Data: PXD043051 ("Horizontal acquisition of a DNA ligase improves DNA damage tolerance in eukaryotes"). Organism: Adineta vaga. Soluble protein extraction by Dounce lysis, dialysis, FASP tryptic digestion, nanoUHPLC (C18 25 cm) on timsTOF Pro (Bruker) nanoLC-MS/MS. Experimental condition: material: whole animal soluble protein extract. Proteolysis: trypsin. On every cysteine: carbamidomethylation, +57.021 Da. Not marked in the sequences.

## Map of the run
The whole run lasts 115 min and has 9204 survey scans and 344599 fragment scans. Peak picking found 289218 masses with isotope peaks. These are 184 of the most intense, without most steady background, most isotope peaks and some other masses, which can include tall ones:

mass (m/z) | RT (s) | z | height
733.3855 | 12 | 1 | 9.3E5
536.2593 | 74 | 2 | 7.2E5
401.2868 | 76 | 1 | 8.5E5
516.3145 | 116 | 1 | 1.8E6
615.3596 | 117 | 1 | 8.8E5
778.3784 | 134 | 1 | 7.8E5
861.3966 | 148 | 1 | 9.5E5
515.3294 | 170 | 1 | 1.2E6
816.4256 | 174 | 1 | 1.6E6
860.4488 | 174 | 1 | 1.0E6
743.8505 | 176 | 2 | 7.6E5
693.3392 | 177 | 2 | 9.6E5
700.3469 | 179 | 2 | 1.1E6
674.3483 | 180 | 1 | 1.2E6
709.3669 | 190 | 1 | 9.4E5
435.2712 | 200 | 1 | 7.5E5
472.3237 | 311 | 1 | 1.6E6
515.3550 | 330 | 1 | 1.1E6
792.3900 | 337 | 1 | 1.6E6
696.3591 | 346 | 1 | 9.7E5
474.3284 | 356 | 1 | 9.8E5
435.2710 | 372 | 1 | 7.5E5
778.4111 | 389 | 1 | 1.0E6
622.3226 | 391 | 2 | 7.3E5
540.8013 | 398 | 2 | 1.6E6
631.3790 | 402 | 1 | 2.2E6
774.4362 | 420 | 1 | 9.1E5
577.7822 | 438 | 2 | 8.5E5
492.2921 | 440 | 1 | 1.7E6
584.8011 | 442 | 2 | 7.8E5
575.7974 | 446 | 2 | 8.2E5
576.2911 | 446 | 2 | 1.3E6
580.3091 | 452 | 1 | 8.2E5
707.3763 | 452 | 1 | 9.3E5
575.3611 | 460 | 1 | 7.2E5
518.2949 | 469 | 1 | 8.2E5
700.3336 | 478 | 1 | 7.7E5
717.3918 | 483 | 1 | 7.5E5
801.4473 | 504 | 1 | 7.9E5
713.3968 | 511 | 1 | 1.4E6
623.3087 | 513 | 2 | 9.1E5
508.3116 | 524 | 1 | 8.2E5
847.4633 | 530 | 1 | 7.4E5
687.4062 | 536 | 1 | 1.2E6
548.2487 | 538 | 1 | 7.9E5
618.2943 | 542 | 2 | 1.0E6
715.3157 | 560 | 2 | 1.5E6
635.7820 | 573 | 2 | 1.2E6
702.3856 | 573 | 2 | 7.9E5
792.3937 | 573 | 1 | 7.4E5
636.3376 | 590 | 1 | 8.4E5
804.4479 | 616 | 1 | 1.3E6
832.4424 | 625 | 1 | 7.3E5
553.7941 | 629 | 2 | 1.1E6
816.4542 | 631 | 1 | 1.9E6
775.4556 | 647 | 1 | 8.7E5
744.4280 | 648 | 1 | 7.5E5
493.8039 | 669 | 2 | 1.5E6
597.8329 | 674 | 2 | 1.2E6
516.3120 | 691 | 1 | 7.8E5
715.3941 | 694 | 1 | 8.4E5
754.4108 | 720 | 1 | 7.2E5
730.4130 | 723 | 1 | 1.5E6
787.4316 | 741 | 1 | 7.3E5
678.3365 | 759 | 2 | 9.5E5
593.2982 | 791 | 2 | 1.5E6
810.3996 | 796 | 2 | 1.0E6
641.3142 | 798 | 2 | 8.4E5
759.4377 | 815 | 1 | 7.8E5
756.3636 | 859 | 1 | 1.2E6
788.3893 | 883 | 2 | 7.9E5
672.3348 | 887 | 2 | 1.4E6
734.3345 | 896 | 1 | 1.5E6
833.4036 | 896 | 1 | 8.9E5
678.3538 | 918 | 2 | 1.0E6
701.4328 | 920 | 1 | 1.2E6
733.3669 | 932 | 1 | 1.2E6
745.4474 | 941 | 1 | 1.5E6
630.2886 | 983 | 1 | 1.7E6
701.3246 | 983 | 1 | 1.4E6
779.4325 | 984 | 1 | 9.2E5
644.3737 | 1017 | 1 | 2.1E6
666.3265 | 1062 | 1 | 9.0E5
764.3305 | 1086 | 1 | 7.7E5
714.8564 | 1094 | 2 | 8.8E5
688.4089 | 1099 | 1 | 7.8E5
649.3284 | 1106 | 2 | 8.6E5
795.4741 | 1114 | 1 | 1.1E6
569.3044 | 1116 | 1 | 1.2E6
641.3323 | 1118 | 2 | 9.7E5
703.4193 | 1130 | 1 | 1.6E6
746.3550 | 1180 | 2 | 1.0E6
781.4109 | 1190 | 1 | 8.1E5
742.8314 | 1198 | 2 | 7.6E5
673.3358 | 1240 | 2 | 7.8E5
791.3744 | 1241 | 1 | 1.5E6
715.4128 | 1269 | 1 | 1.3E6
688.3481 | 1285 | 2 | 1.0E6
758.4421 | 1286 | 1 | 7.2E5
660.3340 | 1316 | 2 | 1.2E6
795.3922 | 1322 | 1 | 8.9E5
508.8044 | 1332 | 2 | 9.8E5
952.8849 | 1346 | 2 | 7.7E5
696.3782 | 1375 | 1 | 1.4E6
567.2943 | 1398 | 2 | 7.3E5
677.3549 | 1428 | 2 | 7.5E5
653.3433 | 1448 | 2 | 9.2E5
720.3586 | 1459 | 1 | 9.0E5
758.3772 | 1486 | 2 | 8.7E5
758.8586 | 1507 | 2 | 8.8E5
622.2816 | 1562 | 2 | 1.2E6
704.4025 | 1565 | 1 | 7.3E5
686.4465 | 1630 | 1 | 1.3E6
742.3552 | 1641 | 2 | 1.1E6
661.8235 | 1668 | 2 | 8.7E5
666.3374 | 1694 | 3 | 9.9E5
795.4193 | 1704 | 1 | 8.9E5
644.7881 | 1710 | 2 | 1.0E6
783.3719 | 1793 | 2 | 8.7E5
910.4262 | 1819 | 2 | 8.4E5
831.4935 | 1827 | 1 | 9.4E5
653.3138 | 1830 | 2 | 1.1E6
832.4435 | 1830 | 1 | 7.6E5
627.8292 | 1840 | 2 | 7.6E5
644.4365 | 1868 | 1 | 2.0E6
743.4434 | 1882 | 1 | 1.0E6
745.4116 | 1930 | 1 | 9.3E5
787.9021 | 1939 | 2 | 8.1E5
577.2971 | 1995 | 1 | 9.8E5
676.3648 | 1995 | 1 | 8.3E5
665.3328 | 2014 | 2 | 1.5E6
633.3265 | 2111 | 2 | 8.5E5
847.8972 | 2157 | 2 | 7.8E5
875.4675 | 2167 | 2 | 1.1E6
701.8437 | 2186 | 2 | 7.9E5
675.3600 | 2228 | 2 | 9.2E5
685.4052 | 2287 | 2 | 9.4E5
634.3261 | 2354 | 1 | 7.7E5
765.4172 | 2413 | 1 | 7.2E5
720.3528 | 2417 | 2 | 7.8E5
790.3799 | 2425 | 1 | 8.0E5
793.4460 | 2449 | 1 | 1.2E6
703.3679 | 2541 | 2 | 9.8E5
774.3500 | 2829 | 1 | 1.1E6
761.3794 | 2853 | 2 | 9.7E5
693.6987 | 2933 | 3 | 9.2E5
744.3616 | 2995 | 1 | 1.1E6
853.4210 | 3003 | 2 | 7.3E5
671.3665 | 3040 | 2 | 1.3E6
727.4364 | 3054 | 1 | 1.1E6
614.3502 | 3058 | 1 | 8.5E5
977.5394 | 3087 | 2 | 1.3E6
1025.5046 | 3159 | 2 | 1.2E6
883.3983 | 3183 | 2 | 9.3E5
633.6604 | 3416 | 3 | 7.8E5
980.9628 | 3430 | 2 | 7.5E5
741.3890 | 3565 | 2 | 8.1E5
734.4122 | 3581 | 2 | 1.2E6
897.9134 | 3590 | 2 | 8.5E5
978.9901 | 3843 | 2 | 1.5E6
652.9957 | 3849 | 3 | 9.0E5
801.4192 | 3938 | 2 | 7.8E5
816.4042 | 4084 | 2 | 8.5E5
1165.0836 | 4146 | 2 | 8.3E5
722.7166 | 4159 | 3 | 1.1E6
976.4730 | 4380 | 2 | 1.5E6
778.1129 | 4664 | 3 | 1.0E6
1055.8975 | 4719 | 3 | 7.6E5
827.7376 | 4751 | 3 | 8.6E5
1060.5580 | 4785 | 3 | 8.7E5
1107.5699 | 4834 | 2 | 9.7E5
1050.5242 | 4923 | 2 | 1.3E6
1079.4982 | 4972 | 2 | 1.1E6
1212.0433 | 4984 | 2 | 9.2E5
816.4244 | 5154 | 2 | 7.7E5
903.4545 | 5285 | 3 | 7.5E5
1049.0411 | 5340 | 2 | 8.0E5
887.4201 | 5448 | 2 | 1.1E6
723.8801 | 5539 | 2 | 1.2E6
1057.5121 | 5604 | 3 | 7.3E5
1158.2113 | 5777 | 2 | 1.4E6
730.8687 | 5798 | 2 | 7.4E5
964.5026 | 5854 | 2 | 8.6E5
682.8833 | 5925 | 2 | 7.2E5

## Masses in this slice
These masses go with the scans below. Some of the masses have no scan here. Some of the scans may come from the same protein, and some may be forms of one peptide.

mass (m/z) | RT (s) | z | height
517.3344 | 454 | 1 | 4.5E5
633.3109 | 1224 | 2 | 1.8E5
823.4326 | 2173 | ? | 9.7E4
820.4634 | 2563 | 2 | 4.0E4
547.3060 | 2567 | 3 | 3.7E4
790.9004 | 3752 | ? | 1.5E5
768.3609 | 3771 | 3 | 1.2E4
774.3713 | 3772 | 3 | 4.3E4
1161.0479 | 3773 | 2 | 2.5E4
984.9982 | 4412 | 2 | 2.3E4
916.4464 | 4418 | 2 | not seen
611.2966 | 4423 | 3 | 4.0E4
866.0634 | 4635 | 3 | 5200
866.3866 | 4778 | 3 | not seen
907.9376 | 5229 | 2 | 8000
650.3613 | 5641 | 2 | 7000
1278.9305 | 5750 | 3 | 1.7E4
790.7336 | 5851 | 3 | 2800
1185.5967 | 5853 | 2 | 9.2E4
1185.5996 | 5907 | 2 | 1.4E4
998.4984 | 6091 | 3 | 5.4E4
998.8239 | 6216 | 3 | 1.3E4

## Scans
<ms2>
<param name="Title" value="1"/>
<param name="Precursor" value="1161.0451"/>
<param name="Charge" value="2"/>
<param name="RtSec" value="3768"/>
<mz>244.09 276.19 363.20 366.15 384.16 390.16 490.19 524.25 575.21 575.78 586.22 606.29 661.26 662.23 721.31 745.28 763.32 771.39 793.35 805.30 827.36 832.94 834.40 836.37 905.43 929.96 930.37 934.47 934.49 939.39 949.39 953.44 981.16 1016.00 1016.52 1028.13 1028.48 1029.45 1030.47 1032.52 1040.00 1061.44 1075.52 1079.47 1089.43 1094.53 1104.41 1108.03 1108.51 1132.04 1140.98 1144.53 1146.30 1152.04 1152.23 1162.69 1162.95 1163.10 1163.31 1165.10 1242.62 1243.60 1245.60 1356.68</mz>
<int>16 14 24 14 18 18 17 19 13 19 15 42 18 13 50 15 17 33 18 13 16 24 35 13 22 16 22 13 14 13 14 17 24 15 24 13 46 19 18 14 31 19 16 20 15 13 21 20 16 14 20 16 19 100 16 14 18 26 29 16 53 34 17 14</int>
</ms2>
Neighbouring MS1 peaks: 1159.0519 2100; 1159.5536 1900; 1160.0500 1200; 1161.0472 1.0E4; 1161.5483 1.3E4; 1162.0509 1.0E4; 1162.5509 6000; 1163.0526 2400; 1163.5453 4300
Candidate sequences: {"ENYGQSTWITLGHLDQDSTR": "fairly high, 90%"}
Source protein: Sodefrin repeats C (B3VZZ3, Adineta vaga)
Peak labels: 363.20 y3, 606.29 y5, 721.31 y6, 834.40 y7, 1028.48 y9, 1242.62 y11, 771.39 y13++, 244.09 b2, 1079.47 b9, 953.44 y8-H2O, 1030.47 y18-H2O++, 575.21 b5-NH3, 661.26 b6-H2O, 949.39 b8-NH3, 1152.04 precursor-H2O++

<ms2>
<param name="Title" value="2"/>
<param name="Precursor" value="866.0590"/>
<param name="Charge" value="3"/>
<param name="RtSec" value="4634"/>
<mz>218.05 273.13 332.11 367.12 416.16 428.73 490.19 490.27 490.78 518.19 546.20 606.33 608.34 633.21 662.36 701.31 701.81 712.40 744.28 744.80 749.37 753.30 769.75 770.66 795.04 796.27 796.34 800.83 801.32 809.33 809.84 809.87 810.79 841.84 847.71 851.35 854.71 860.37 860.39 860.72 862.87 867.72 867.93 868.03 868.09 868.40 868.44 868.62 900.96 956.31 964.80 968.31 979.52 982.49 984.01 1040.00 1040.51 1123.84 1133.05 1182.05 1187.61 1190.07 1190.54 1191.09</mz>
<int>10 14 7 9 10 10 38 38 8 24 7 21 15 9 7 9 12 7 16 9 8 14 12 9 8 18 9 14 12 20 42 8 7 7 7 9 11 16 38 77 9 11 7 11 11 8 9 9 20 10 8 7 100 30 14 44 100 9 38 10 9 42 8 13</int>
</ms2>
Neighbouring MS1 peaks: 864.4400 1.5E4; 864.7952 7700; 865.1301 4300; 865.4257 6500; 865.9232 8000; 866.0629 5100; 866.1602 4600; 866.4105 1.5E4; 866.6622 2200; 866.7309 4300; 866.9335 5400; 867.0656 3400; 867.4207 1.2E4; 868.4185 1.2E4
Candidate sequences: {"GCNWDYCNHPSLIPYLPNTFK": "fairly high, 90%"}
Source protein: Sodefrin repeats C (B3VZZ3, Adineta vaga)
Peak labels: 606.33 y5, 979.52 y8, 490.27 y8++, 900.96 y15++, 982.49 y16++, 1040.00 y17++, 1133.05 y18++, 1190.07 y19++, 332.11 b3, 518.19 b4, 633.21 b5, 796.27 b6, 956.31 b7, 809.33 b13++, 744.28 b12-NH3++, 800.83 b13-NH3++, 490.19 a4, 860.39 precursor-NH3+++, 416.16 NWD internal, 860.72 precursor-NH3+++ isotope, 1040.51 y17++ isotope

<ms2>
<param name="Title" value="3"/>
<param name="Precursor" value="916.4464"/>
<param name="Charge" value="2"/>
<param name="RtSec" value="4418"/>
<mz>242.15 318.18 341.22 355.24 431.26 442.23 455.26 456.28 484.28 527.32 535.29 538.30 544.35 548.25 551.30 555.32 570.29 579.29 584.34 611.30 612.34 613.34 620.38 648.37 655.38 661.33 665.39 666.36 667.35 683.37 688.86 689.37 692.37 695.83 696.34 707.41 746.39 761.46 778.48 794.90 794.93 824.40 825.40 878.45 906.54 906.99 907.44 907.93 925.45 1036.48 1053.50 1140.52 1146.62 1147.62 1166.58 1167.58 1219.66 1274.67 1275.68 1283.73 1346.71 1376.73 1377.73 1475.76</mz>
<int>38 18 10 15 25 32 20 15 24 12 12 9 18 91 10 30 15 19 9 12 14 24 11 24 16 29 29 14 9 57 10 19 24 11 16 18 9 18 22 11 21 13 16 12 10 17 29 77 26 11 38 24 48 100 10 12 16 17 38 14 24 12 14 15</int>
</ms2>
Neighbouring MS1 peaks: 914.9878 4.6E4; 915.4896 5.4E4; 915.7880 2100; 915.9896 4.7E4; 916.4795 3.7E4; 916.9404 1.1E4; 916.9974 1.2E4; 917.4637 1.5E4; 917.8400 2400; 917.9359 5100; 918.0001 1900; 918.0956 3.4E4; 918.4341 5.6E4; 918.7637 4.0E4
Candidate sequences: {"QDVVHLWEVDIYCR": "high, 99%"}
Source protein: Sodefrin repeats C (B3VZZ3, Adineta vaga)
Peak labels: 611.30 y4, 825.40 y6, 1140.52 y8, 695.83 y10++, 794.90 y12++, 442.23 b4, 579.29 b5, 692.37 b6, 878.45 b7, 551.30 a5, 907.44 precursor-H2O++, 907.93 precursor-NH3++, 696.34 y10++ isotope
Apparently also in the isolation window: LLNNPLIQTYLPGSCK, charge 2, m/z 916.00; its peaks: 341.22 b3, 455.26 b4, 548.25 y5, 661.33 y6, 778.48 b7, 824.40 y7, 906.54 b8, 925.45 y8, 1053.50 y9, 1166.58 y10, 1283.73 b11, 1376.73 y12

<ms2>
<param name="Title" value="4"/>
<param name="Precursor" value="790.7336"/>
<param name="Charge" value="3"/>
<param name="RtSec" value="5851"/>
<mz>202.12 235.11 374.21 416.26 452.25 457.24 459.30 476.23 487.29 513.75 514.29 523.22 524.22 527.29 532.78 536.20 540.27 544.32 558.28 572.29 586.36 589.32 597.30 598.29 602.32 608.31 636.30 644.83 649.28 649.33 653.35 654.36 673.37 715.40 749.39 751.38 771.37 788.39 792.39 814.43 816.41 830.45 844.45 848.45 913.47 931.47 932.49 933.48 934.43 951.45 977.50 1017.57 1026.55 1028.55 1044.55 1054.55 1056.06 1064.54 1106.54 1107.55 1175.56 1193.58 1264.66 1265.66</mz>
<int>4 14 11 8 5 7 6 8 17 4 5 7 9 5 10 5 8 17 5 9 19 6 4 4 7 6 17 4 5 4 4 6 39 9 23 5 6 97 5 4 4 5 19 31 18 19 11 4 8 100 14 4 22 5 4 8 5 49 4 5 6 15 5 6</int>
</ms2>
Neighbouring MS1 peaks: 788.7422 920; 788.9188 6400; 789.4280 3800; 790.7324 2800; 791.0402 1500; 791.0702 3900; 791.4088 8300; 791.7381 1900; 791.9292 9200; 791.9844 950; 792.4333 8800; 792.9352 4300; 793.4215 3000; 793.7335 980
Candidate sequences: {"DFPYLLVEESIIYDEQLQR": "high, 99%"}
Source protein: Sodefrin repeats C (B3VZZ3, Adineta vaga)
Peak labels: 416.26 y3, 544.32 y4, 673.37 y5, 788.39 y6, 951.45 y7, 476.23 y7++, 1064.54 y8, 532.78 y8++, 589.32 y9++, 1264.66 y10, 1054.55 y17++, 523.22 b4, 636.30 b5, 749.39 b6, 848.45 b7, 977.50 b8, 1106.54 b9, 1193.58 b10, 527.29 y4-NH3, 771.37 y6-NH3, 934.43 y7-NH3, 830.45 b7-H2O, 1175.56 b10-H2O, 235.11 a2, 608.31 a5, 374.21 PYL internal, 487.29 PYLL internal, 536.20 YDEQ internal, 586.36 PYLLV internal, 715.40 PYLLVE internal, 1107.55 b9 isotope

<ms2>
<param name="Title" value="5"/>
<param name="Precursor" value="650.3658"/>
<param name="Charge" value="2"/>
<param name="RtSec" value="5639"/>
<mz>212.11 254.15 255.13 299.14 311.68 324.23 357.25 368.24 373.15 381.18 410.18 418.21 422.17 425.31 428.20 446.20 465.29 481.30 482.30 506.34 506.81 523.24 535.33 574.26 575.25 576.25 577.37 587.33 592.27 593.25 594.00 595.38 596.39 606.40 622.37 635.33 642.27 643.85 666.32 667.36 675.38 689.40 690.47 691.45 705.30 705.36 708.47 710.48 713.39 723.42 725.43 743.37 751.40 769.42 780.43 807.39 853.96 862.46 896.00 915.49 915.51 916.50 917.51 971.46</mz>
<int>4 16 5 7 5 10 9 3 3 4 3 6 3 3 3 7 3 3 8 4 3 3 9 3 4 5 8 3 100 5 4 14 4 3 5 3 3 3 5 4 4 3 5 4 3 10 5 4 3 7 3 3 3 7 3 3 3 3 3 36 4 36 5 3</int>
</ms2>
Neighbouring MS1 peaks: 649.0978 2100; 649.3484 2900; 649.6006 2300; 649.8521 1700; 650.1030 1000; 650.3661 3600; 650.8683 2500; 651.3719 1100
Candidate sequences: {"ASLIPLLPNSFQ": "medium, 80%"}
Source protein: Sodefrin repeats C (B3VZZ3, Adineta vaga), if the peptide is right
Peak labels: 381.18 y3, 592.27 y5, 705.36 y6, 915.49 y8, 482.30 b5, 595.38 b6, 708.47 b7, 574.26 y5-H2O, 575.25 y5-NH3, 254.15 b3-H2O, 577.37 b6-H2O, 299.14 PNS internal, 324.23 LIP internal, 916.50 y8 isotope

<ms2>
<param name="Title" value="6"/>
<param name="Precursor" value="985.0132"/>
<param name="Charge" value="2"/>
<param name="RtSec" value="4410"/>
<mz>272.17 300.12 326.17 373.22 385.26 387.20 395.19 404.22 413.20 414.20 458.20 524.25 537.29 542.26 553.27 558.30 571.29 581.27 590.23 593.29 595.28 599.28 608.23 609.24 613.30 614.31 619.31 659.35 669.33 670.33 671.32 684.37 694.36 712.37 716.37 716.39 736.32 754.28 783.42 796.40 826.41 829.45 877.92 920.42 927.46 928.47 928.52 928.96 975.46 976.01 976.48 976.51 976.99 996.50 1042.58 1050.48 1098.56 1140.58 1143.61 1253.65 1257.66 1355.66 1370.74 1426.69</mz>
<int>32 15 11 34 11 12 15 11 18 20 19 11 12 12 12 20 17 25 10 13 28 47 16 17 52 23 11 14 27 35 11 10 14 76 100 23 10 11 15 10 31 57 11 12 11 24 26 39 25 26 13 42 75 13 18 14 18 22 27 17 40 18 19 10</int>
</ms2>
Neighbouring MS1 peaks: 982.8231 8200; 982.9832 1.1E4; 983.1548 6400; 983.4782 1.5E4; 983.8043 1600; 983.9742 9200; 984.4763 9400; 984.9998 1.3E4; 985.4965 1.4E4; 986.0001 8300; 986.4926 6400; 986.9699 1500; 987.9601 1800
Candidate sequences: {"LPDSWLNTNVLGTGQPTR": "high, 99%"}
Source protein: Sodefrin repeats C (B3VZZ3, Adineta vaga)
Peak labels: 373.22 y3, 558.30 y5, 659.35 y6, 716.37 y7, 829.45 y8, 928.52 y9, 1042.58 y10, 1143.61 y11, 1257.66 y12, 1370.74 y13, 928.47 y17++, 326.17 b3, 413.20 b4, 599.28 b5, 712.37 b6, 826.41 b7, 927.46 b8, 1140.58 b10, 1253.65 b11, 395.19 b4-H2O, 581.27 b5-H2O, 694.36 b6-H2O, 571.29 a5, 684.37 a6, 976.01 precursor-H2O++, 976.51 precursor-NH3++, 300.12 PDS internal, 387.20 SWL internal, 928.96 y17++ isotope

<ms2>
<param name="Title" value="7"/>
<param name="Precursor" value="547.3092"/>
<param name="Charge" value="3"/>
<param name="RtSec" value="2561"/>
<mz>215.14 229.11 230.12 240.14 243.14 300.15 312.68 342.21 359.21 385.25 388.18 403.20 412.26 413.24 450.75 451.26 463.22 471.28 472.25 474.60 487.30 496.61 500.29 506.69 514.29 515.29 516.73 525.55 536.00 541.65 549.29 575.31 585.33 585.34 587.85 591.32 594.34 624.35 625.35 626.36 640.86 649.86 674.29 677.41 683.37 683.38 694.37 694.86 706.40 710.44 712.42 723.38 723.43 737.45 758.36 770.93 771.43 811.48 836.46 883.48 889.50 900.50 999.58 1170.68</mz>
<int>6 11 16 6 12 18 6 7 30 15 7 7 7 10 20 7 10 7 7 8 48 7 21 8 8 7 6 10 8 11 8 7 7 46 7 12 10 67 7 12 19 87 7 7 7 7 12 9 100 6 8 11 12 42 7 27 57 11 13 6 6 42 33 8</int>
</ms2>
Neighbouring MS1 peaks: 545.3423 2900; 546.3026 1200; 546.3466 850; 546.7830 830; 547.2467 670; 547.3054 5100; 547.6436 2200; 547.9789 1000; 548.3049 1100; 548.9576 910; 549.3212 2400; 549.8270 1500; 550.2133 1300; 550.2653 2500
Candidate sequences: {"VEIEGIVYLHKPSR": "high, 99%"}
Source protein: Sodefrin repeats C (B3VZZ3, Adineta vaga)
Peak labels: 359.21 y3, 487.30 y4, 624.35 y5, 312.68 y5++, 737.45 y6, 900.50 y7, 450.75 y7++, 999.58 y8, 500.29 y8++, 585.34 y10++, 649.86 y11++, 706.40 y12++, 770.93 y13++, 514.29 y13+++, 229.11 b2, 342.21 b3, 883.48 y7-NH3, 640.86 y11-H2O++, 215.14 EI-CO internal, 243.14 EI internal, 300.15 IEG internal, 413.24 IEGI internal

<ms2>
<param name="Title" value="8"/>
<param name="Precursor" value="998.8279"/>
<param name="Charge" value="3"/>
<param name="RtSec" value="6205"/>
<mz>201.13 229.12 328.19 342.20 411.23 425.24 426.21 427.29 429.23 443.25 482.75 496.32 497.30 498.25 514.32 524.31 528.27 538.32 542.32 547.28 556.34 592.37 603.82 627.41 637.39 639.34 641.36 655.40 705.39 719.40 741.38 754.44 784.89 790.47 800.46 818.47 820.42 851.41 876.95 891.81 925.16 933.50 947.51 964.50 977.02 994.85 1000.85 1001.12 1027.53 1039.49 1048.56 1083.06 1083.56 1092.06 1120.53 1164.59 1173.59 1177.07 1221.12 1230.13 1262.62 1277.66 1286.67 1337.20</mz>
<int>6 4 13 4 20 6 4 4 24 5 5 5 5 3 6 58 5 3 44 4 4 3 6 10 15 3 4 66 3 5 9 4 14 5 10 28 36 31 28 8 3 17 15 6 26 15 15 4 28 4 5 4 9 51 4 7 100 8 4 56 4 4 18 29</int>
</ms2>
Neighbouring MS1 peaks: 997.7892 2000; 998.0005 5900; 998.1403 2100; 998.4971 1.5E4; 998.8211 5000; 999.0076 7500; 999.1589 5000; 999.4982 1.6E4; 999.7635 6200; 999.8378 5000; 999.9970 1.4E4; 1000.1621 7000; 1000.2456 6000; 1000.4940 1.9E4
Candidate sequences: {"VEIEGIIYASSQDVVHLWEVDIYCR with an M+1 precursor": "very low, 15%", "VEIEGIIYASSQDVVHLWEVDIYCR(cit)": "very low, 10%"}
Source protein: Sodefrin repeats C (B3VZZ3, Adineta vaga), if the peptide is right
Peak labels, assuming the first: 1120.53 y18++, 1177.07 y19++, 229.12 b2, 342.20 b3, 528.27 b5, 641.36 b6, 754.44 b7, 201.13 a2

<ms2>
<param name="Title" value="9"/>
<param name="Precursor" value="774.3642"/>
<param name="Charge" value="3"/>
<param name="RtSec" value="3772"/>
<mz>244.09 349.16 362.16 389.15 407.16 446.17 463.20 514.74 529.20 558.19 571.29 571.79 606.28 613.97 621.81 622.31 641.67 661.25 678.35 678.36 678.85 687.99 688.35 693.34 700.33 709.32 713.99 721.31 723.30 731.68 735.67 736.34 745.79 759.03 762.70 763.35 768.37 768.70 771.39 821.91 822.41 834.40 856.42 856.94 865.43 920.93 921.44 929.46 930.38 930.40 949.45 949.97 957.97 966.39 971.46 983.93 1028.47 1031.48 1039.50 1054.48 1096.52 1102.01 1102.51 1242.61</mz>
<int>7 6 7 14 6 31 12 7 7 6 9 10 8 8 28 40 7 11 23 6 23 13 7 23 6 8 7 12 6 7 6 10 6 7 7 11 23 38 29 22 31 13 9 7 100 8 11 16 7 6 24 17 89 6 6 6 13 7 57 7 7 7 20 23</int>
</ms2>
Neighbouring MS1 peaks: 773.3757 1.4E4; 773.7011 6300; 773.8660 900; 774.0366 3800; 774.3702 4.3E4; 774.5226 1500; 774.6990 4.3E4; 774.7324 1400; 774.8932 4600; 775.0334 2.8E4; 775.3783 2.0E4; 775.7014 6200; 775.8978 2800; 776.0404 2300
Same neutral mass as scan 1, at another charge and at about the same time. The peaks in common include that scan's b2, y5, y6, y7, y9, y11 and y13++.
Candidate sequences: {"ENYGQSTWITLGHLDQDSTR": "high, 99%"}
Source protein: Sodefrin repeats C (B3VZZ3, Adineta vaga)
Peak labels: 606.28 y5, 721.31 y6, 834.40 y7, 971.46 y8, 1028.47 y9, 514.74 y9++, 571.29 y10++, 1242.61 y11, 621.81 y11++, 678.35 y12++, 771.39 y13++, 821.91 y14++, 865.43 y15++, 929.46 y16++, 957.97 y17++, 1039.50 y18++, 693.34 y18+++, 1096.52 y19++, 244.09 b2, 407.16 b3, 966.39 b8, 856.42 y15-H2O++, 920.93 y16-NH3++, 949.45 y17-NH3++, 389.15 b3-H2O, 446.17 b4-H2O, 661.25 b6-H2O, 768.37 precursor-H2O+++, 768.70 precursor-NH3+++, 571.79 y10++ isotope, 622.31 y11++ isotope, 822.41 y14++ isotope, 921.44 y16-NH3++ isotope

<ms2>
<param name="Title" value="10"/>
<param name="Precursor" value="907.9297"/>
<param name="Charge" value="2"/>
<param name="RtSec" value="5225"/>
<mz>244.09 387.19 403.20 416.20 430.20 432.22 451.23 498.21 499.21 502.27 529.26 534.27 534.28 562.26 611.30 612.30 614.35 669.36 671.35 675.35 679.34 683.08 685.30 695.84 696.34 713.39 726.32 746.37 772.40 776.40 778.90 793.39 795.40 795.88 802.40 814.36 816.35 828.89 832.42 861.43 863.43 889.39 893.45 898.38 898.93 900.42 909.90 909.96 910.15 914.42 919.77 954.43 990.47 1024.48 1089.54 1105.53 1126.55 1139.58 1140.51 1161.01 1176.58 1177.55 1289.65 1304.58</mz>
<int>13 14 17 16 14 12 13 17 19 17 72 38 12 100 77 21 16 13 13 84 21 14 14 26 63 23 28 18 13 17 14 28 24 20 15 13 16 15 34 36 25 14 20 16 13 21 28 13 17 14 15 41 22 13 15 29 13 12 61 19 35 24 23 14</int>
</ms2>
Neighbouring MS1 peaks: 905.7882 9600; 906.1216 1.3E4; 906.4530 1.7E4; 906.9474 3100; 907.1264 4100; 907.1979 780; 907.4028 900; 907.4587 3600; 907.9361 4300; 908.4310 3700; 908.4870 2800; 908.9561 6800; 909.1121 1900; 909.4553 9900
Compared with scan 3, the neutral mass is about 17.03 Da lighter. The peaks in common include that scan's y4, y8 and y10++. Moved by the same mass: scan 3's b5 to 562.26, b6 to 675.35, b7 to 861.43.
Candidate sequences: {"(pyro)-QDVVHLWEVDIYCR": "high, 99%"}
Source protein: Sodefrin repeats C (B3VZZ3, Adineta vaga)
Peak labels: 498.21 y3, 611.30 y4, 726.32 y5, 954.43 y7, 1140.51 y8, 695.84 y10++, 562.26 b5, 675.35 b6, 861.43 b7, 990.47 b8, 1089.54 b9, 534.27 a5, 898.93 precursor-H2O++, 451.23 DVVH internal

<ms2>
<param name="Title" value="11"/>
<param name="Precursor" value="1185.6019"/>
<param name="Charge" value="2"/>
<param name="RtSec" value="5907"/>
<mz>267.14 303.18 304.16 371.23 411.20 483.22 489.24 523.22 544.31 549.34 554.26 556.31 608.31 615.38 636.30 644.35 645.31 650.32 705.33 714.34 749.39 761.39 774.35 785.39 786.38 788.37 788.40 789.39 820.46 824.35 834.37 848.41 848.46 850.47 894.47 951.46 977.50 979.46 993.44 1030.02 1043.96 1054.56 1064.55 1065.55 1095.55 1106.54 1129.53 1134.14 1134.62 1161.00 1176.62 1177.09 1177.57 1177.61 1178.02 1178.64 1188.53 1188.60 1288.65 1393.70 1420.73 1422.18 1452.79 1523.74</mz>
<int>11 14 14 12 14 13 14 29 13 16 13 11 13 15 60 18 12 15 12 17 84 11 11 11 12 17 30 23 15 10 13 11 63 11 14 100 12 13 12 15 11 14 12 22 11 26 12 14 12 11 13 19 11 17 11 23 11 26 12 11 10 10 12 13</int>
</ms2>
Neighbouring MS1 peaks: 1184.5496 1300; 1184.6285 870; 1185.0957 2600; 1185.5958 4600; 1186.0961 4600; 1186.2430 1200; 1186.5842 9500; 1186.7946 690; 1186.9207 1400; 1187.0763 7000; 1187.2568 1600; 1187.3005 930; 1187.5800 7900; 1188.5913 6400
Same neutral mass as scan 4, in a different charge state. Recurring here: that scan's b7, b8, b9, y4, y6, y7, y8 and y17++.
Candidate sequences: {"DFPYLLVEESIIYDEQLQR": "high, 99%"}
Source protein: Sodefrin repeats C (B3VZZ3, Adineta vaga)
Peak labels: 303.18 y2, 544.31 y4, 788.40 y6, 951.46 y7, 1064.55 y8, 1177.61 y9, 1393.70 y11, 1054.56 y17++, 523.22 b4, 636.30 b5, 749.39 b6, 848.46 b7, 977.50 b8, 1106.54 b9, 1288.65 b11-H2O, 608.31 a5, 820.46 a7, 1177.09 precursor-NH3++

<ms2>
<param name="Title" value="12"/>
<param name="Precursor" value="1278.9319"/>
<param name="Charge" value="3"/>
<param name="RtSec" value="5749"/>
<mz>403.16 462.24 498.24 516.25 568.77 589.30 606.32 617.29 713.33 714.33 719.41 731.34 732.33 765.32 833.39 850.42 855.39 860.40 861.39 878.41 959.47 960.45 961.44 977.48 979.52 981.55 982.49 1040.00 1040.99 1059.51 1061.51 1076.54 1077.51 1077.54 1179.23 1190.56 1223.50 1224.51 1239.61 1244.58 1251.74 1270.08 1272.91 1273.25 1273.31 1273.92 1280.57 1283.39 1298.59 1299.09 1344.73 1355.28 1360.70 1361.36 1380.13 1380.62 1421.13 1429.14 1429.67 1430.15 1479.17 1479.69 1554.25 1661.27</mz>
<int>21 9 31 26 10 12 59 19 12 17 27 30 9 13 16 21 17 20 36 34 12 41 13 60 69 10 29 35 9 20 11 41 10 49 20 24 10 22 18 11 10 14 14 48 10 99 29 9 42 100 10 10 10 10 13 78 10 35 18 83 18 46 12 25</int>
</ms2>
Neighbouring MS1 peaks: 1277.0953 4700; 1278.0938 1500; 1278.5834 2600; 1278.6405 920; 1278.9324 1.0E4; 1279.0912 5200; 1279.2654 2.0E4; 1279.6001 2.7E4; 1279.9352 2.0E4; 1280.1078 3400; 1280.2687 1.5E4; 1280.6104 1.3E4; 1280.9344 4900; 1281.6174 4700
Relative to scan 2, the neutral mass is about 1238.62 Da heavier. Shared peaks include that scan's y5, y8, y16++ and y17++.
Candidate sequences: {"WDTITNFVVYGCNWDYCNHPSLIPYLPNTFK": "high, 98%"}
Source protein: Sodefrin repeats C (B3VZZ3, Adineta vaga)
Peak labels: 606.32 y5, 719.41 y6, 979.52 y8, 982.49 y16++, 1040.00 y17++, 1270.08 y20++, 1298.59 y21++, 1380.13 y22++, 1429.67 y23++, 1479.17 y24++, 403.16 b3, 516.25 b4, 617.29 b5, 731.34 b6, 878.41 b7, 977.48 b8, 1076.54 b9, 1239.61 b10, 1223.50 b19++, 589.30 y5-NH3, 1421.13 y23-NH3++, 498.24 b4-H2O, 713.33 b6-H2O, 860.40 b7-H2O, 861.39 b7-NH3, 959.47 b8-H2O, 960.45 b8-NH3, 1059.51 b9-NH3, 850.42 a7, 1272.91 precursor-H2O+++, 1273.25 precursor-NH3+++, 462.24 TNFV internal, 1077.54 b9 isotope, 1299.09 y21++ isotope

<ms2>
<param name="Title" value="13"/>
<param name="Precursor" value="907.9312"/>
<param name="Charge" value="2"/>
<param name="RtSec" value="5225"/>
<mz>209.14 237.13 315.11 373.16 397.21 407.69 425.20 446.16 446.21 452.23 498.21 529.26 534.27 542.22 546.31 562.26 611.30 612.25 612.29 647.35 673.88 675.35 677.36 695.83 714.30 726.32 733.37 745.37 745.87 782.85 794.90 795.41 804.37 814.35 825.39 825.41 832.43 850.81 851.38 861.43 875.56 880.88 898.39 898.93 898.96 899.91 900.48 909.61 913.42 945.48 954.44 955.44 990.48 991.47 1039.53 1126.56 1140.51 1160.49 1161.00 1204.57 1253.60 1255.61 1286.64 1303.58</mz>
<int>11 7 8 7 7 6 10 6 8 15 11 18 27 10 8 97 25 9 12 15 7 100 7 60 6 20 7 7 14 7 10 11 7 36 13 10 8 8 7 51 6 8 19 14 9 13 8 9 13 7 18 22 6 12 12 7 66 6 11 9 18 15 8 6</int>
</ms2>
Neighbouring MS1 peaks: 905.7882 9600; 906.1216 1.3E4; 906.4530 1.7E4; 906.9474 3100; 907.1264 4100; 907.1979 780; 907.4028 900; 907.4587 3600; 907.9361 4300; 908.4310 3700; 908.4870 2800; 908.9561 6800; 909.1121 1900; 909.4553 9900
The same precursor as scan 10 and at about the same time. The peaks in common include that scan's b7, b8, y3, y4, y5, y7, y8 and y10++.
Candidate sequences: {"(pyro)-QDVVHLWEVDIYCR": "high, 99%"}
Source protein: Sodefrin repeats C (B3VZZ3, Adineta vaga)
Peak labels: 498.21 y3, 611.30 y4, 726.32 y5, 825.39 y6, 954.44 y7, 1140.51 y8, 1253.60 y9, 695.83 y10++, 745.37 y11++, 794.90 y12++, 425.20 b4, 562.26 b5, 675.35 b6, 861.43 b7, 990.48 b8, 1204.57 b10, 397.21 a4, 534.27 a5, 647.35 a6, 898.93 precursor-H2O++, 209.14 VH-CO internal, 237.13 VH internal, 955.44 y7 isotope

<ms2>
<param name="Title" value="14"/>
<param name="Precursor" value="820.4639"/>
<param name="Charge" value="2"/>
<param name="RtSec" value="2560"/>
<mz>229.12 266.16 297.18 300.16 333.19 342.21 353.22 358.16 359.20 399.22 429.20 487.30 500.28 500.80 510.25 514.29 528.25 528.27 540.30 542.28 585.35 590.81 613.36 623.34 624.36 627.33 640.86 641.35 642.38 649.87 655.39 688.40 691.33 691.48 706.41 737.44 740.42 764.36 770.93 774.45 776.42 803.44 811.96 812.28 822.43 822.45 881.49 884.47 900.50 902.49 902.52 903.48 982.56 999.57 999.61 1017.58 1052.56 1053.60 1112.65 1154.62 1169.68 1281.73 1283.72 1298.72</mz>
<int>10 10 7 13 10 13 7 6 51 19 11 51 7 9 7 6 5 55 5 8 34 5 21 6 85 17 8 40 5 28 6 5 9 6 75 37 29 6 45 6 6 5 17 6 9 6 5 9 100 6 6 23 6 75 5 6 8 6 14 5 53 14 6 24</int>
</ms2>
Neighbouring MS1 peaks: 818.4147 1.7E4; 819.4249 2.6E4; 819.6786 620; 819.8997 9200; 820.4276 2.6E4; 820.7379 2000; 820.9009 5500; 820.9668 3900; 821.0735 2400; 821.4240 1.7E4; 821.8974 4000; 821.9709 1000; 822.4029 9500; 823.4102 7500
Same neutral mass as scan 7, at another charge and at about the same time. Recurring here: that scan's y6, y7, y8, y8++, y10++, y11++, y12++ and y13++.
Candidate sequences: {"VEIEGIVYLHKPSR": "high, 99%"}
Source protein: Sodefrin repeats C (B3VZZ3, Adineta vaga)
Peak labels: 359.20 y3, 487.30 y4, 624.36 y5, 737.44 y6, 900.50 y7, 999.57 y8, 500.28 y8++, 1112.65 y9, 1169.68 y10, 585.35 y10++, 1298.72 y11, 649.87 y11++, 706.41 y12++, 770.93 y13++, 229.12 b2, 342.21 b3, 528.27 b5, 641.35 b6, 740.42 b7, 903.48 b8, 1281.73 b11, 982.56 y8-NH3, 640.86 y11-H2O++, 510.25 b5-H2O, 623.34 b6-H2O, 613.36 a6, 811.96 precursor-NH3++, 266.16 HK internal, 300.16 IEG internal, 399.22 EGIV internal, 429.20 EIEG internal

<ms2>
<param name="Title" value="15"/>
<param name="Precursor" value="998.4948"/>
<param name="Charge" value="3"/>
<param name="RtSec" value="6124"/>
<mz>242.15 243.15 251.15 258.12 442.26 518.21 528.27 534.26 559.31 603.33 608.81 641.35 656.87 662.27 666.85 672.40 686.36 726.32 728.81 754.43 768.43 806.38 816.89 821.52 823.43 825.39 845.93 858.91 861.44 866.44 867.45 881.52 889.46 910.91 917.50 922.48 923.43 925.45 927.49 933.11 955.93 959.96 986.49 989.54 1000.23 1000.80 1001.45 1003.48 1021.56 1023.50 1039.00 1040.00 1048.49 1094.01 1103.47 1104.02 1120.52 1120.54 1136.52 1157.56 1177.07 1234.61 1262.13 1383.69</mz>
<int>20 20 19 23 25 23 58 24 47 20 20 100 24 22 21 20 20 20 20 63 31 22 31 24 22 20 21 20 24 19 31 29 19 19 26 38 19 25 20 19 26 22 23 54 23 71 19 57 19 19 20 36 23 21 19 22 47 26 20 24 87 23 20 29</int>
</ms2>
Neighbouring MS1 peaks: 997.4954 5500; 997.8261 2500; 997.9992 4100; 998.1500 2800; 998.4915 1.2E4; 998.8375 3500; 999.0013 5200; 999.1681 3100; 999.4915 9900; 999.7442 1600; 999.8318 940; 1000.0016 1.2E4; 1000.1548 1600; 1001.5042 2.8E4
Candidate sequences: {"VEIEGIIYASSQDVVHLWEVDIYCR": "fairly high, 90%"}
Source protein: Sodefrin repeats C (B3VZZ3, Adineta vaga)
Peak labels: 726.32 y5, 825.39 y6, 959.96 y15++, 1003.48 y16++, 1039.00 y17++, 1120.52 y18++, 1177.07 y19++, 1262.13 y21++, 528.27 b5, 641.35 b6, 754.43 b7, 917.50 b8, 927.49 b17++

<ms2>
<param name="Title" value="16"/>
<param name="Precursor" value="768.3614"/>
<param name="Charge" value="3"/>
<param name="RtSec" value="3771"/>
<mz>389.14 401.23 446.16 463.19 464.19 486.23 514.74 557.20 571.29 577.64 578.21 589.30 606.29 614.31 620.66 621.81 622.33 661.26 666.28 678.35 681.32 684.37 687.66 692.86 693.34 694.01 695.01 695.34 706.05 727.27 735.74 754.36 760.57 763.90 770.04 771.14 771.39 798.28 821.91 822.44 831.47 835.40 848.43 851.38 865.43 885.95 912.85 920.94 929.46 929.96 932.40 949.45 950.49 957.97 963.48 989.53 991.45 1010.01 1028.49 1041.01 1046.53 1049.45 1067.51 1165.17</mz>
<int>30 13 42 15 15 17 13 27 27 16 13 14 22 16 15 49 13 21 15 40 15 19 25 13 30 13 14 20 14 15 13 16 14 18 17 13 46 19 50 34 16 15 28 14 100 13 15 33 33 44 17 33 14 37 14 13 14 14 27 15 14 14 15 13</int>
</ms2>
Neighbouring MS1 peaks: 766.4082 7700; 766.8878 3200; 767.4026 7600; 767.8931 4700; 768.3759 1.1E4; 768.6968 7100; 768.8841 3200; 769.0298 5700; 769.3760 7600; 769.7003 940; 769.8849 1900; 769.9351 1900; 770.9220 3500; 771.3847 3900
Against scan 9, the neutral mass is about 18.01 Da lighter. Shared peaks include scan 9's y11++, y12++, y13++, y14++, y15++, y16++, y17++ and y18+++. Shifted by that mass: that scan's b3 to 389.14.
Candidate sequences: {"(pyro)-ENYGQSTWITLGHLDQDSTR": "medium, 75%"}
Source protein: Sodefrin repeats C (B3VZZ3, Adineta vaga), if the peptide is right
Peak labels: 606.29 y5, 486.23 y8++, 1028.49 y9, 514.74 y9++, 571.29 y10++, 621.81 y11++, 678.35 y12++, 771.39 y13++, 821.91 y14++, 865.43 y15++, 929.46 y16++, 957.97 y17++, 693.34 y18+++, 389.14 b3, 446.16 b4, 661.26 b6, 920.94 y16-NH3++, 949.45 y17-NH3++, 557.20 b5-NH3, 463.19 NYGQ internal, 929.96 y16++ isotope

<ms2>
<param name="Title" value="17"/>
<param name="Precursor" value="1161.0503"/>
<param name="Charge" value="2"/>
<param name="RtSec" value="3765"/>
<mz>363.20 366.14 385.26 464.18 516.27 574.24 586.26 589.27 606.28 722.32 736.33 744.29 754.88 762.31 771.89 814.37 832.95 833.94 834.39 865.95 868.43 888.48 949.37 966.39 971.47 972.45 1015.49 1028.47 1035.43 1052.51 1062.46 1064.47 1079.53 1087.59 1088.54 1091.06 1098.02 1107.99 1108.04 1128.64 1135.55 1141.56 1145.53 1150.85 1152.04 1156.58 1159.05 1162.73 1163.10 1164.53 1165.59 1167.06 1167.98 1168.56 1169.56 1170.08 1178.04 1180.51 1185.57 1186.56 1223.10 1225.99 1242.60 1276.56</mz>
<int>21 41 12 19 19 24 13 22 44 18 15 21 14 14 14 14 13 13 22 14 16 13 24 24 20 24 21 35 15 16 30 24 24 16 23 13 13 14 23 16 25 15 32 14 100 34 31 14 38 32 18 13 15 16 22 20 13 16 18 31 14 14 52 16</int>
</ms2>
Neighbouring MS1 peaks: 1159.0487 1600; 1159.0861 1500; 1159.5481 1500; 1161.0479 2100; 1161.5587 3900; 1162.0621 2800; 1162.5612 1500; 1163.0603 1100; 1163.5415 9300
The same precursor as scan 1 and at about the same time. Recurring here: scan 1's y3, y5, y7, y9 and y11.
Candidate sequences: {"ENYGQSTWITLGHLDQDSTR": "fairly high, 90%"}
Source protein: Sodefrin repeats C (B3VZZ3, Adineta vaga)
Peak labels: 363.20 y3, 606.28 y5, 834.39 y7, 971.47 y8, 1028.47 y9, 1141.56 y10, 1242.60 y11, 464.18 b4, 966.39 b8, 1180.51 b10, 762.31 b7-H2O, 949.37 b8-NH3, 1062.46 b9-NH3, 1276.56 b11-NH3, 1152.04 precursor-H2O++

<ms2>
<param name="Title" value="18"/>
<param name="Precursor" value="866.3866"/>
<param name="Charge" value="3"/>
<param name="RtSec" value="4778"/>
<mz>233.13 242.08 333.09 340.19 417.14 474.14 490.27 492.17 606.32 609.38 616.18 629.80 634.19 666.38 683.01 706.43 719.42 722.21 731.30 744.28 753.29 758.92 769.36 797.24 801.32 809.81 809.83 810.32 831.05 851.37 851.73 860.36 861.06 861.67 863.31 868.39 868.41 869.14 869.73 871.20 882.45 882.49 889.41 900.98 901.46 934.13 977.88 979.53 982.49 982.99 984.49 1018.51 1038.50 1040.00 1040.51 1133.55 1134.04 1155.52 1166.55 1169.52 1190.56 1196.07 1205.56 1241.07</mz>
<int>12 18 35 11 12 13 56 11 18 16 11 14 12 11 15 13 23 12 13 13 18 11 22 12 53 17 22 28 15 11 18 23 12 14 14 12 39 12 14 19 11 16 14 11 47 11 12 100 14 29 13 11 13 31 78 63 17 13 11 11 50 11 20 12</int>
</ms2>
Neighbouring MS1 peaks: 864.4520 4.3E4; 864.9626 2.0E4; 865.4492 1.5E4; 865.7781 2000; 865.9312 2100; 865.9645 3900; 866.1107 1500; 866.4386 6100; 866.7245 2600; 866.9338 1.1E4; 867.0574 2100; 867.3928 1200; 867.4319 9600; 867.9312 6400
Candidate sequences: {"GCDWDYCNHPSLIPYLPNTFK": "high, 99%"}
Source protein: Sodefrin repeats C (B3VZZ3, Adineta vaga) (or a close relative)
Peak labels: 606.32 y5, 719.42 y6, 882.49 y7, 979.53 y8, 490.27 y8++, 982.49 y16++, 1040.00 y17++, 1190.56 y19++, 333.09 b3, 634.19 b5, 797.24 b6, 753.29 b12++, 809.83 b13++, 616.18 b5-H2O, 744.28 b12-H2O++, 801.32 b13-NH3++, 417.14 DWD internal, 810.32 b13++ isotope, 982.99 y16++ isotope

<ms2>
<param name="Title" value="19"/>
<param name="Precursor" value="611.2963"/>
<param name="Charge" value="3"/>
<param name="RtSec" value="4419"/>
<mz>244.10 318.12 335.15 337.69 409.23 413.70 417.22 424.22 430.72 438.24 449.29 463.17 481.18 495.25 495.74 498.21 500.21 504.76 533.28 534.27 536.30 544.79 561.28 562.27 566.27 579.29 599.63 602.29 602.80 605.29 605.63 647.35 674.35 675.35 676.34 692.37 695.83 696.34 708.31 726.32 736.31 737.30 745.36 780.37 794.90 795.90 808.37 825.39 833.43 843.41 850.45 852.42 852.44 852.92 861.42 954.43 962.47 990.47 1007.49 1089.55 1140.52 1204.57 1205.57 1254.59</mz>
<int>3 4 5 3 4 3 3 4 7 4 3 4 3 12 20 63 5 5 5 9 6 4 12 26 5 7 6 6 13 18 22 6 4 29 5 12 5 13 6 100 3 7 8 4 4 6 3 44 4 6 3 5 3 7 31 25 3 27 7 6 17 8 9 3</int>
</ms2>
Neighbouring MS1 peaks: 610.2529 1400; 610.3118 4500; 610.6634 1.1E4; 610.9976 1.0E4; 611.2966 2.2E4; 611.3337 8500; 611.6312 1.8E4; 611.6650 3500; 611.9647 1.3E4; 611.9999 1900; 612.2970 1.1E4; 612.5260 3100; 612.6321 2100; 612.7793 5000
The same neutral mass as scan 3, in a different charge state and at about the same time. The peaks in common include scan 3's b5, b6, y6, y8, y10++ and y12++.
Candidate sequences: {"QDVVHLWEVDIYCR": "high, 99%"}
Source protein: Sodefrin repeats C (B3VZZ3, Adineta vaga)
Peak labels: 335.15 y2, 498.21 y3, 726.32 y5, 825.39 y6, 954.43 y7, 1140.52 y8, 695.83 y10++, 745.36 y11++, 794.90 y12++, 852.42 y13++, 244.10 b2, 579.29 b5, 692.37 b6, 1007.49 b8, 318.12 y2-NH3, 481.18 y3-NH3, 708.31 y5-H2O, 808.37 y6-NH3, 843.41 y13-H2O++, 424.22 b4-H2O, 561.28 b5-H2O, 562.27 b5-NH3, 675.35 b6-NH3, 337.69 b6-H2O++, 861.42 b7-NH3, 430.72 b7-H2O++, 990.47 b8-NH3, 495.25 b8-H2O++, 495.74 b8-NH3++, 1089.55 b9-NH3, 544.79 b9-H2O++, 1204.57 b10-NH3, 602.29 b10-H2O++, 602.80 b10-NH3++, 605.29 precursor-H2O+++, 605.63 precursor-NH3+++, 449.29 VVHL internal, 536.30 VHLW internal, 566.27 HLWE internal, 852.92 y13++ isotope, 1205.57 b10-NH3 isotope

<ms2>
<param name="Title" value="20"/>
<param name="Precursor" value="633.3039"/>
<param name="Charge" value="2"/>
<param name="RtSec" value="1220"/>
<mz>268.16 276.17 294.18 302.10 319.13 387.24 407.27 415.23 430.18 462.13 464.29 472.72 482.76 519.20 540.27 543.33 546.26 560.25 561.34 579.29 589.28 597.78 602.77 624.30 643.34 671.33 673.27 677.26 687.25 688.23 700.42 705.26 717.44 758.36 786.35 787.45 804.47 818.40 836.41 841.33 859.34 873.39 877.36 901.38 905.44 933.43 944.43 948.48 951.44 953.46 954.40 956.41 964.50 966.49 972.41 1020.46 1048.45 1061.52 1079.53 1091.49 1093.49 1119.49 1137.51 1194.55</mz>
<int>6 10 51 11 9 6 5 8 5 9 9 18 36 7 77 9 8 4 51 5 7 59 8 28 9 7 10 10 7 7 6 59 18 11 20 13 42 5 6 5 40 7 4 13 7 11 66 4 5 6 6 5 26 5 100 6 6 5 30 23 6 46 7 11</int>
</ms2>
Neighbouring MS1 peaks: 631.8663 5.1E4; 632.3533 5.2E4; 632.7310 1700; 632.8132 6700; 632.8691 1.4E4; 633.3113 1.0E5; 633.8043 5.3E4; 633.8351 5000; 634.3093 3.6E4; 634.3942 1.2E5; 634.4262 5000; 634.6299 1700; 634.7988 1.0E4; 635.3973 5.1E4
Candidate sequences: {"ADDCSRPGIFK": "high, 99%"}
Source protein: Sodefrin repeats C (B3VZZ3, Adineta vaga)
Peak labels: 294.18 y2, 407.27 y3, 464.29 y4, 561.34 y5, 717.44 y6, 804.47 y7, 964.50 y8, 482.76 y8++, 1079.53 y9, 540.27 y9++, 1194.55 y10, 597.78 y10++, 302.10 b3, 462.13 b4, 705.26 b6, 859.34 b8, 430.18 b8++, 972.41 b9, 1119.49 b10, 560.25 b10++, 276.17 y2-H2O, 700.42 y6-NH3, 787.45 y7-NH3, 1061.52 y9-H2O, 589.28 y10-NH3++, 687.25 b6-H2O, 688.23 b6-NH3, 841.33 b8-H2O, 954.40 b9-H2O, 677.26 a6, 944.43 a9, 1091.49 a10, 624.30 precursor-H2O++, 268.16 PGI internal, 415.23 PGIF internal, 519.20 DCSR internal

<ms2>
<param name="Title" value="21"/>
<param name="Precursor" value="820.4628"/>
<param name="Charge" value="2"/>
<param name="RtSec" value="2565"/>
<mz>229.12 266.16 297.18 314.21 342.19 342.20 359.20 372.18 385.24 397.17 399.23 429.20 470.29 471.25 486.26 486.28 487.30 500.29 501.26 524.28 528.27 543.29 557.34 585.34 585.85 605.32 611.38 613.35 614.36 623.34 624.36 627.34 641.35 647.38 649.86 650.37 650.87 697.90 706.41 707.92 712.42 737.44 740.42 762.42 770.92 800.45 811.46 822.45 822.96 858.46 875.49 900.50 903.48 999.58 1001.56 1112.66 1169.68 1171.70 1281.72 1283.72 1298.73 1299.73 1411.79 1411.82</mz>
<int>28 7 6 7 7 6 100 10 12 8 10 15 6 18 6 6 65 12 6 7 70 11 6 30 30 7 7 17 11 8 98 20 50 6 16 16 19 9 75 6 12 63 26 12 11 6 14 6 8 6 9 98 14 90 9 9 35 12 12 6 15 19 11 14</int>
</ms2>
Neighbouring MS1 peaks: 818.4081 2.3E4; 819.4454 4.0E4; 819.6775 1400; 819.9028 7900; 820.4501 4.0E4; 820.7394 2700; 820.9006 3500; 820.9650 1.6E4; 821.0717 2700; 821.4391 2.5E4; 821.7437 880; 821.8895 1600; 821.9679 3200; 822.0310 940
Same precursor as scan 14 and at about the same time. Shared peaks include scan 14's y8++, y9, y10, y10++, y11, y11++, y12++ and y13++.
Candidate sequences: {"VEIEGIVYLHKPSR": "high, 99%"}
Source protein: Sodefrin repeats C (B3VZZ3, Adineta vaga)
Peak labels: 359.20 y3, 487.30 y4, 624.36 y5, 737.44 y6, 900.50 y7, 999.58 y8, 500.29 y8++, 1112.66 y9, 1169.68 y10, 585.34 y10++, 1298.73 y11, 649.86 y11++, 1411.82 y12, 706.41 y12++, 770.92 y13++, 229.12 b2, 342.20 b3, 471.25 b4, 528.27 b5, 641.35 b6, 740.42 b7, 903.48 b8, 1281.72 b11, 697.90 y12-NH3++, 762.42 y13-NH3++, 623.34 b6-H2O, 314.21 a3, 875.49 a8, 811.46 precursor-H2O++, 266.16 HK internal, 372.18 EIE internal, 399.23 EGIV internal, 429.20 EIEG internal, 585.85 y10++ isotope, 650.37 y11++ isotope, 650.87 y11++ 2nd isotope, 1299.73 y11 isotope

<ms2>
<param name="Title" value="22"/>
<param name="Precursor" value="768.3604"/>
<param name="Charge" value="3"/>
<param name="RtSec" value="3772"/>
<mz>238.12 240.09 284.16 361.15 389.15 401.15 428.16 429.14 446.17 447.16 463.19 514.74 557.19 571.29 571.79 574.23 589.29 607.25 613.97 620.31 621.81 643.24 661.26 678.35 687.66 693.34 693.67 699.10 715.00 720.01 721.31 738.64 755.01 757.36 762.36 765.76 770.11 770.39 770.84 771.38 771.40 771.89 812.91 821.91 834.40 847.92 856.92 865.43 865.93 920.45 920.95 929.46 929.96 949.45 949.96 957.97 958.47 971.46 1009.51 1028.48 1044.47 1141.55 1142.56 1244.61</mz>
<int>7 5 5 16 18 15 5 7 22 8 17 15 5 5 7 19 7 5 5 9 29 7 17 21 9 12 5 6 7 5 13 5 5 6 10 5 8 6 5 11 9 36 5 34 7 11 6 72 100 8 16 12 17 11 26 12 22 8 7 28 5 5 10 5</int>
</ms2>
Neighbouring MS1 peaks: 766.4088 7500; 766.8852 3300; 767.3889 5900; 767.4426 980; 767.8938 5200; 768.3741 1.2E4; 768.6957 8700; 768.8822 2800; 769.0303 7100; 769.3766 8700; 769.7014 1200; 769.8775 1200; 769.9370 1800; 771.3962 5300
Against scan 9, this peptide measures about 18.01 Da lighter. Shared peaks include that scan's y10++, y11++, y12++, y13++, y14++, y15++, y16++ and y17++. Shifted by that mass: scan 9's b3 to 389.15.
Candidate sequences: {"(pyro)-ENYGQSTWITLGHLDQDSTR": "medium, 75%"}
Source protein: Sodefrin repeats C (B3VZZ3, Adineta vaga), if the peptide is right
Peak labels: 721.31 y6, 361.15 y6++, 834.40 y7, 971.46 y8, 1028.48 y9, 514.74 y9++, 1141.55 y10, 571.29 y10++, 621.81 y11++, 678.35 y12++, 771.38 y13++, 821.91 y14++, 865.43 y15++, 929.46 y16++, 957.97 y17++, 389.15 b3, 446.17 b4, 574.23 b5, 661.26 b6, 812.91 y14-H2O++, 856.92 y15-NH3++, 920.45 y16-H2O++, 920.95 y16-NH3++, 949.45 y17-NH3++, 428.16 b4-H2O, 429.14 b4-NH3, 557.19 b5-NH3, 643.24 b6-H2O, 762.36 precursor-H2O+++, 463.19 NYGQ internal, 571.79 y10++ isotope, 865.93 y15++ isotope, 929.96 y16++ isotope, 958.47 y17++ isotope

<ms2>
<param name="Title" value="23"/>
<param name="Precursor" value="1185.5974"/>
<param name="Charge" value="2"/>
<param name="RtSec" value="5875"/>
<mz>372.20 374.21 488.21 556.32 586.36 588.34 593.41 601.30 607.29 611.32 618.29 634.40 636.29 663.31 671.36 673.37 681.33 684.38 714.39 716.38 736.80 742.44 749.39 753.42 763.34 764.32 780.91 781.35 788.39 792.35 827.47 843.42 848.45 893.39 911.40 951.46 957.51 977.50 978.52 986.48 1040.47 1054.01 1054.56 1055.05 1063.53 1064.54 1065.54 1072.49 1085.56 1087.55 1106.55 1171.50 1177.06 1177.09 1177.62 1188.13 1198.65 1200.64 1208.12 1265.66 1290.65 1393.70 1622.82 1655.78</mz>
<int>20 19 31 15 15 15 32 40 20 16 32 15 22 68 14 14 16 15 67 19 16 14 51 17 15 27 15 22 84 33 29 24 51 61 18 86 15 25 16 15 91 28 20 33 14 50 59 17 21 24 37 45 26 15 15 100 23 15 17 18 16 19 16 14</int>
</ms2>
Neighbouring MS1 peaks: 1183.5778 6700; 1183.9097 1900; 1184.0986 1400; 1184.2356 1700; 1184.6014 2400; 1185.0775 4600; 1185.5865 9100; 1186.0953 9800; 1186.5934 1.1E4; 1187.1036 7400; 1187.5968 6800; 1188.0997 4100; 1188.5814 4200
Same neutral mass as scan 4, in a different charge state and at about the same time. Recurring here: that scan's b7, b8, b9, y5, y6, y7, y8 and y17++.
Candidate sequences: {"DFPYLLVEESIIYDEQLQR": "high, 99%"}
Source protein: Sodefrin repeats C (B3VZZ3, Adineta vaga)
Peak labels: 673.37 y5, 788.39 y6, 951.46 y7, 1064.54 y8, 1177.62 y9, 1393.70 y11, 1054.56 y17++, 636.29 b5, 749.39 b6, 848.45 b7, 977.50 b8, 1106.55 b9, 618.29 b5-H2O, 1177.09 precursor-NH3++, 374.21 PYL internal, 586.36 PYLLV internal, 1055.05 y17++ isotope, 1065.54 y8 isotope
Apparently also in the isolation window: ICVDLLLEELMFTEGTDQSR, charge 2, m/z 1185.08; its peaks: 601.30 b5, 663.31 y6, 714.39 b6, 792.35 y7, 827.47 b7, 893.39 y8, 1040.47 y9, 1085.56 b9, 1171.50 y10

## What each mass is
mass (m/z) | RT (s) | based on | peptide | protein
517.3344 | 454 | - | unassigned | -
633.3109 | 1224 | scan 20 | ADDCSRPGIFK | Sodefrin repeats C (B3VZZ3)
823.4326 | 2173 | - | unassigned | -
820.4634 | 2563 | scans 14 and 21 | VEIEGIVYLHKPSR | Sodefrin repeats C (B3VZZ3)
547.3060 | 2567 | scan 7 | VEIEGIVYLHKPSR | Sodefrin repeats C (B3VZZ3)
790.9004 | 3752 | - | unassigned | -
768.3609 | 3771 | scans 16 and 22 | (pyro)-ENYGQSTWITLGHLDQDSTR (uncertain) | Sodefrin repeats C (B3VZZ3), if the peptide is right
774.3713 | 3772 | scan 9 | ENYGQSTWITLGHLDQDSTR | Sodefrin repeats C (B3VZZ3)
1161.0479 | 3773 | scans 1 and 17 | ENYGQSTWITLGHLDQDSTR | Sodefrin repeats C (B3VZZ3)
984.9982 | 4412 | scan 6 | LPDSWLNTNVLGTGQPTR | Sodefrin repeats C (B3VZZ3)
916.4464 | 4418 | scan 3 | QDVVHLWEVDIYCR | Sodefrin repeats C (B3VZZ3)
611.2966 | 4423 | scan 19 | QDVVHLWEVDIYCR | Sodefrin repeats C (B3VZZ3)
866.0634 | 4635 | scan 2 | GCNWDYCNHPSLIPYLPNTFK | Sodefrin repeats C (B3VZZ3)
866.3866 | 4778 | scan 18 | GCDWDYCNHPSLIPYLPNTFK | Sodefrin repeats C (B3VZZ3) (or a close relative)
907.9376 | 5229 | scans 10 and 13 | (pyro)-QDVVHLWEVDIYCR | Sodefrin repeats C (B3VZZ3)
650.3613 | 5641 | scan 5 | ASLIPLLPNSFQ (uncertain) | Sodefrin repeats C (B3VZZ3), if the peptide is right
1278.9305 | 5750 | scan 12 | WDTITNFVVYGCNWDYCNHPSLIPYLPNTFK | Sodefrin repeats C (B3VZZ3)
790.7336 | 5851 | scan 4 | DFPYLLVEESIIYDEQLQR | Sodefrin repeats C (B3VZZ3)
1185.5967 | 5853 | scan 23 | DFPYLLVEESIIYDEQLQR | Sodefrin repeats C (B3VZZ3)
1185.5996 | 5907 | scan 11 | DFPYLLVEESIIYDEQLQR | Sodefrin repeats C (B3VZZ3)
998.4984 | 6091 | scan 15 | VEIEGIIYASSQDVVHLWEVDIYCR | Sodefrin repeats C (B3VZZ3)
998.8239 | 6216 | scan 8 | VEIEGIIYASSQDVVHLWEVDIYCR with an M+1 precursor (only a guess) | Sodefrin repeats C (B3VZZ3), if the peptide is right

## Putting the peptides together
- Scans 1, 2, 3, 4, 6, 7, 9, 10, 11, 12, 13, 14, 15, 17, 18, 19, 20, 21 and 23: 10 peptides of Sodefrin repeats C (B3VZZ3, Adineta vaga). These scans cover residues 485-520, 581-600, 605-654, 657-674 and 740-753 of its 880 residues. 1 of the peptides could also come from a close relative. Scans 5, 8, 16 and 22 may belong here too.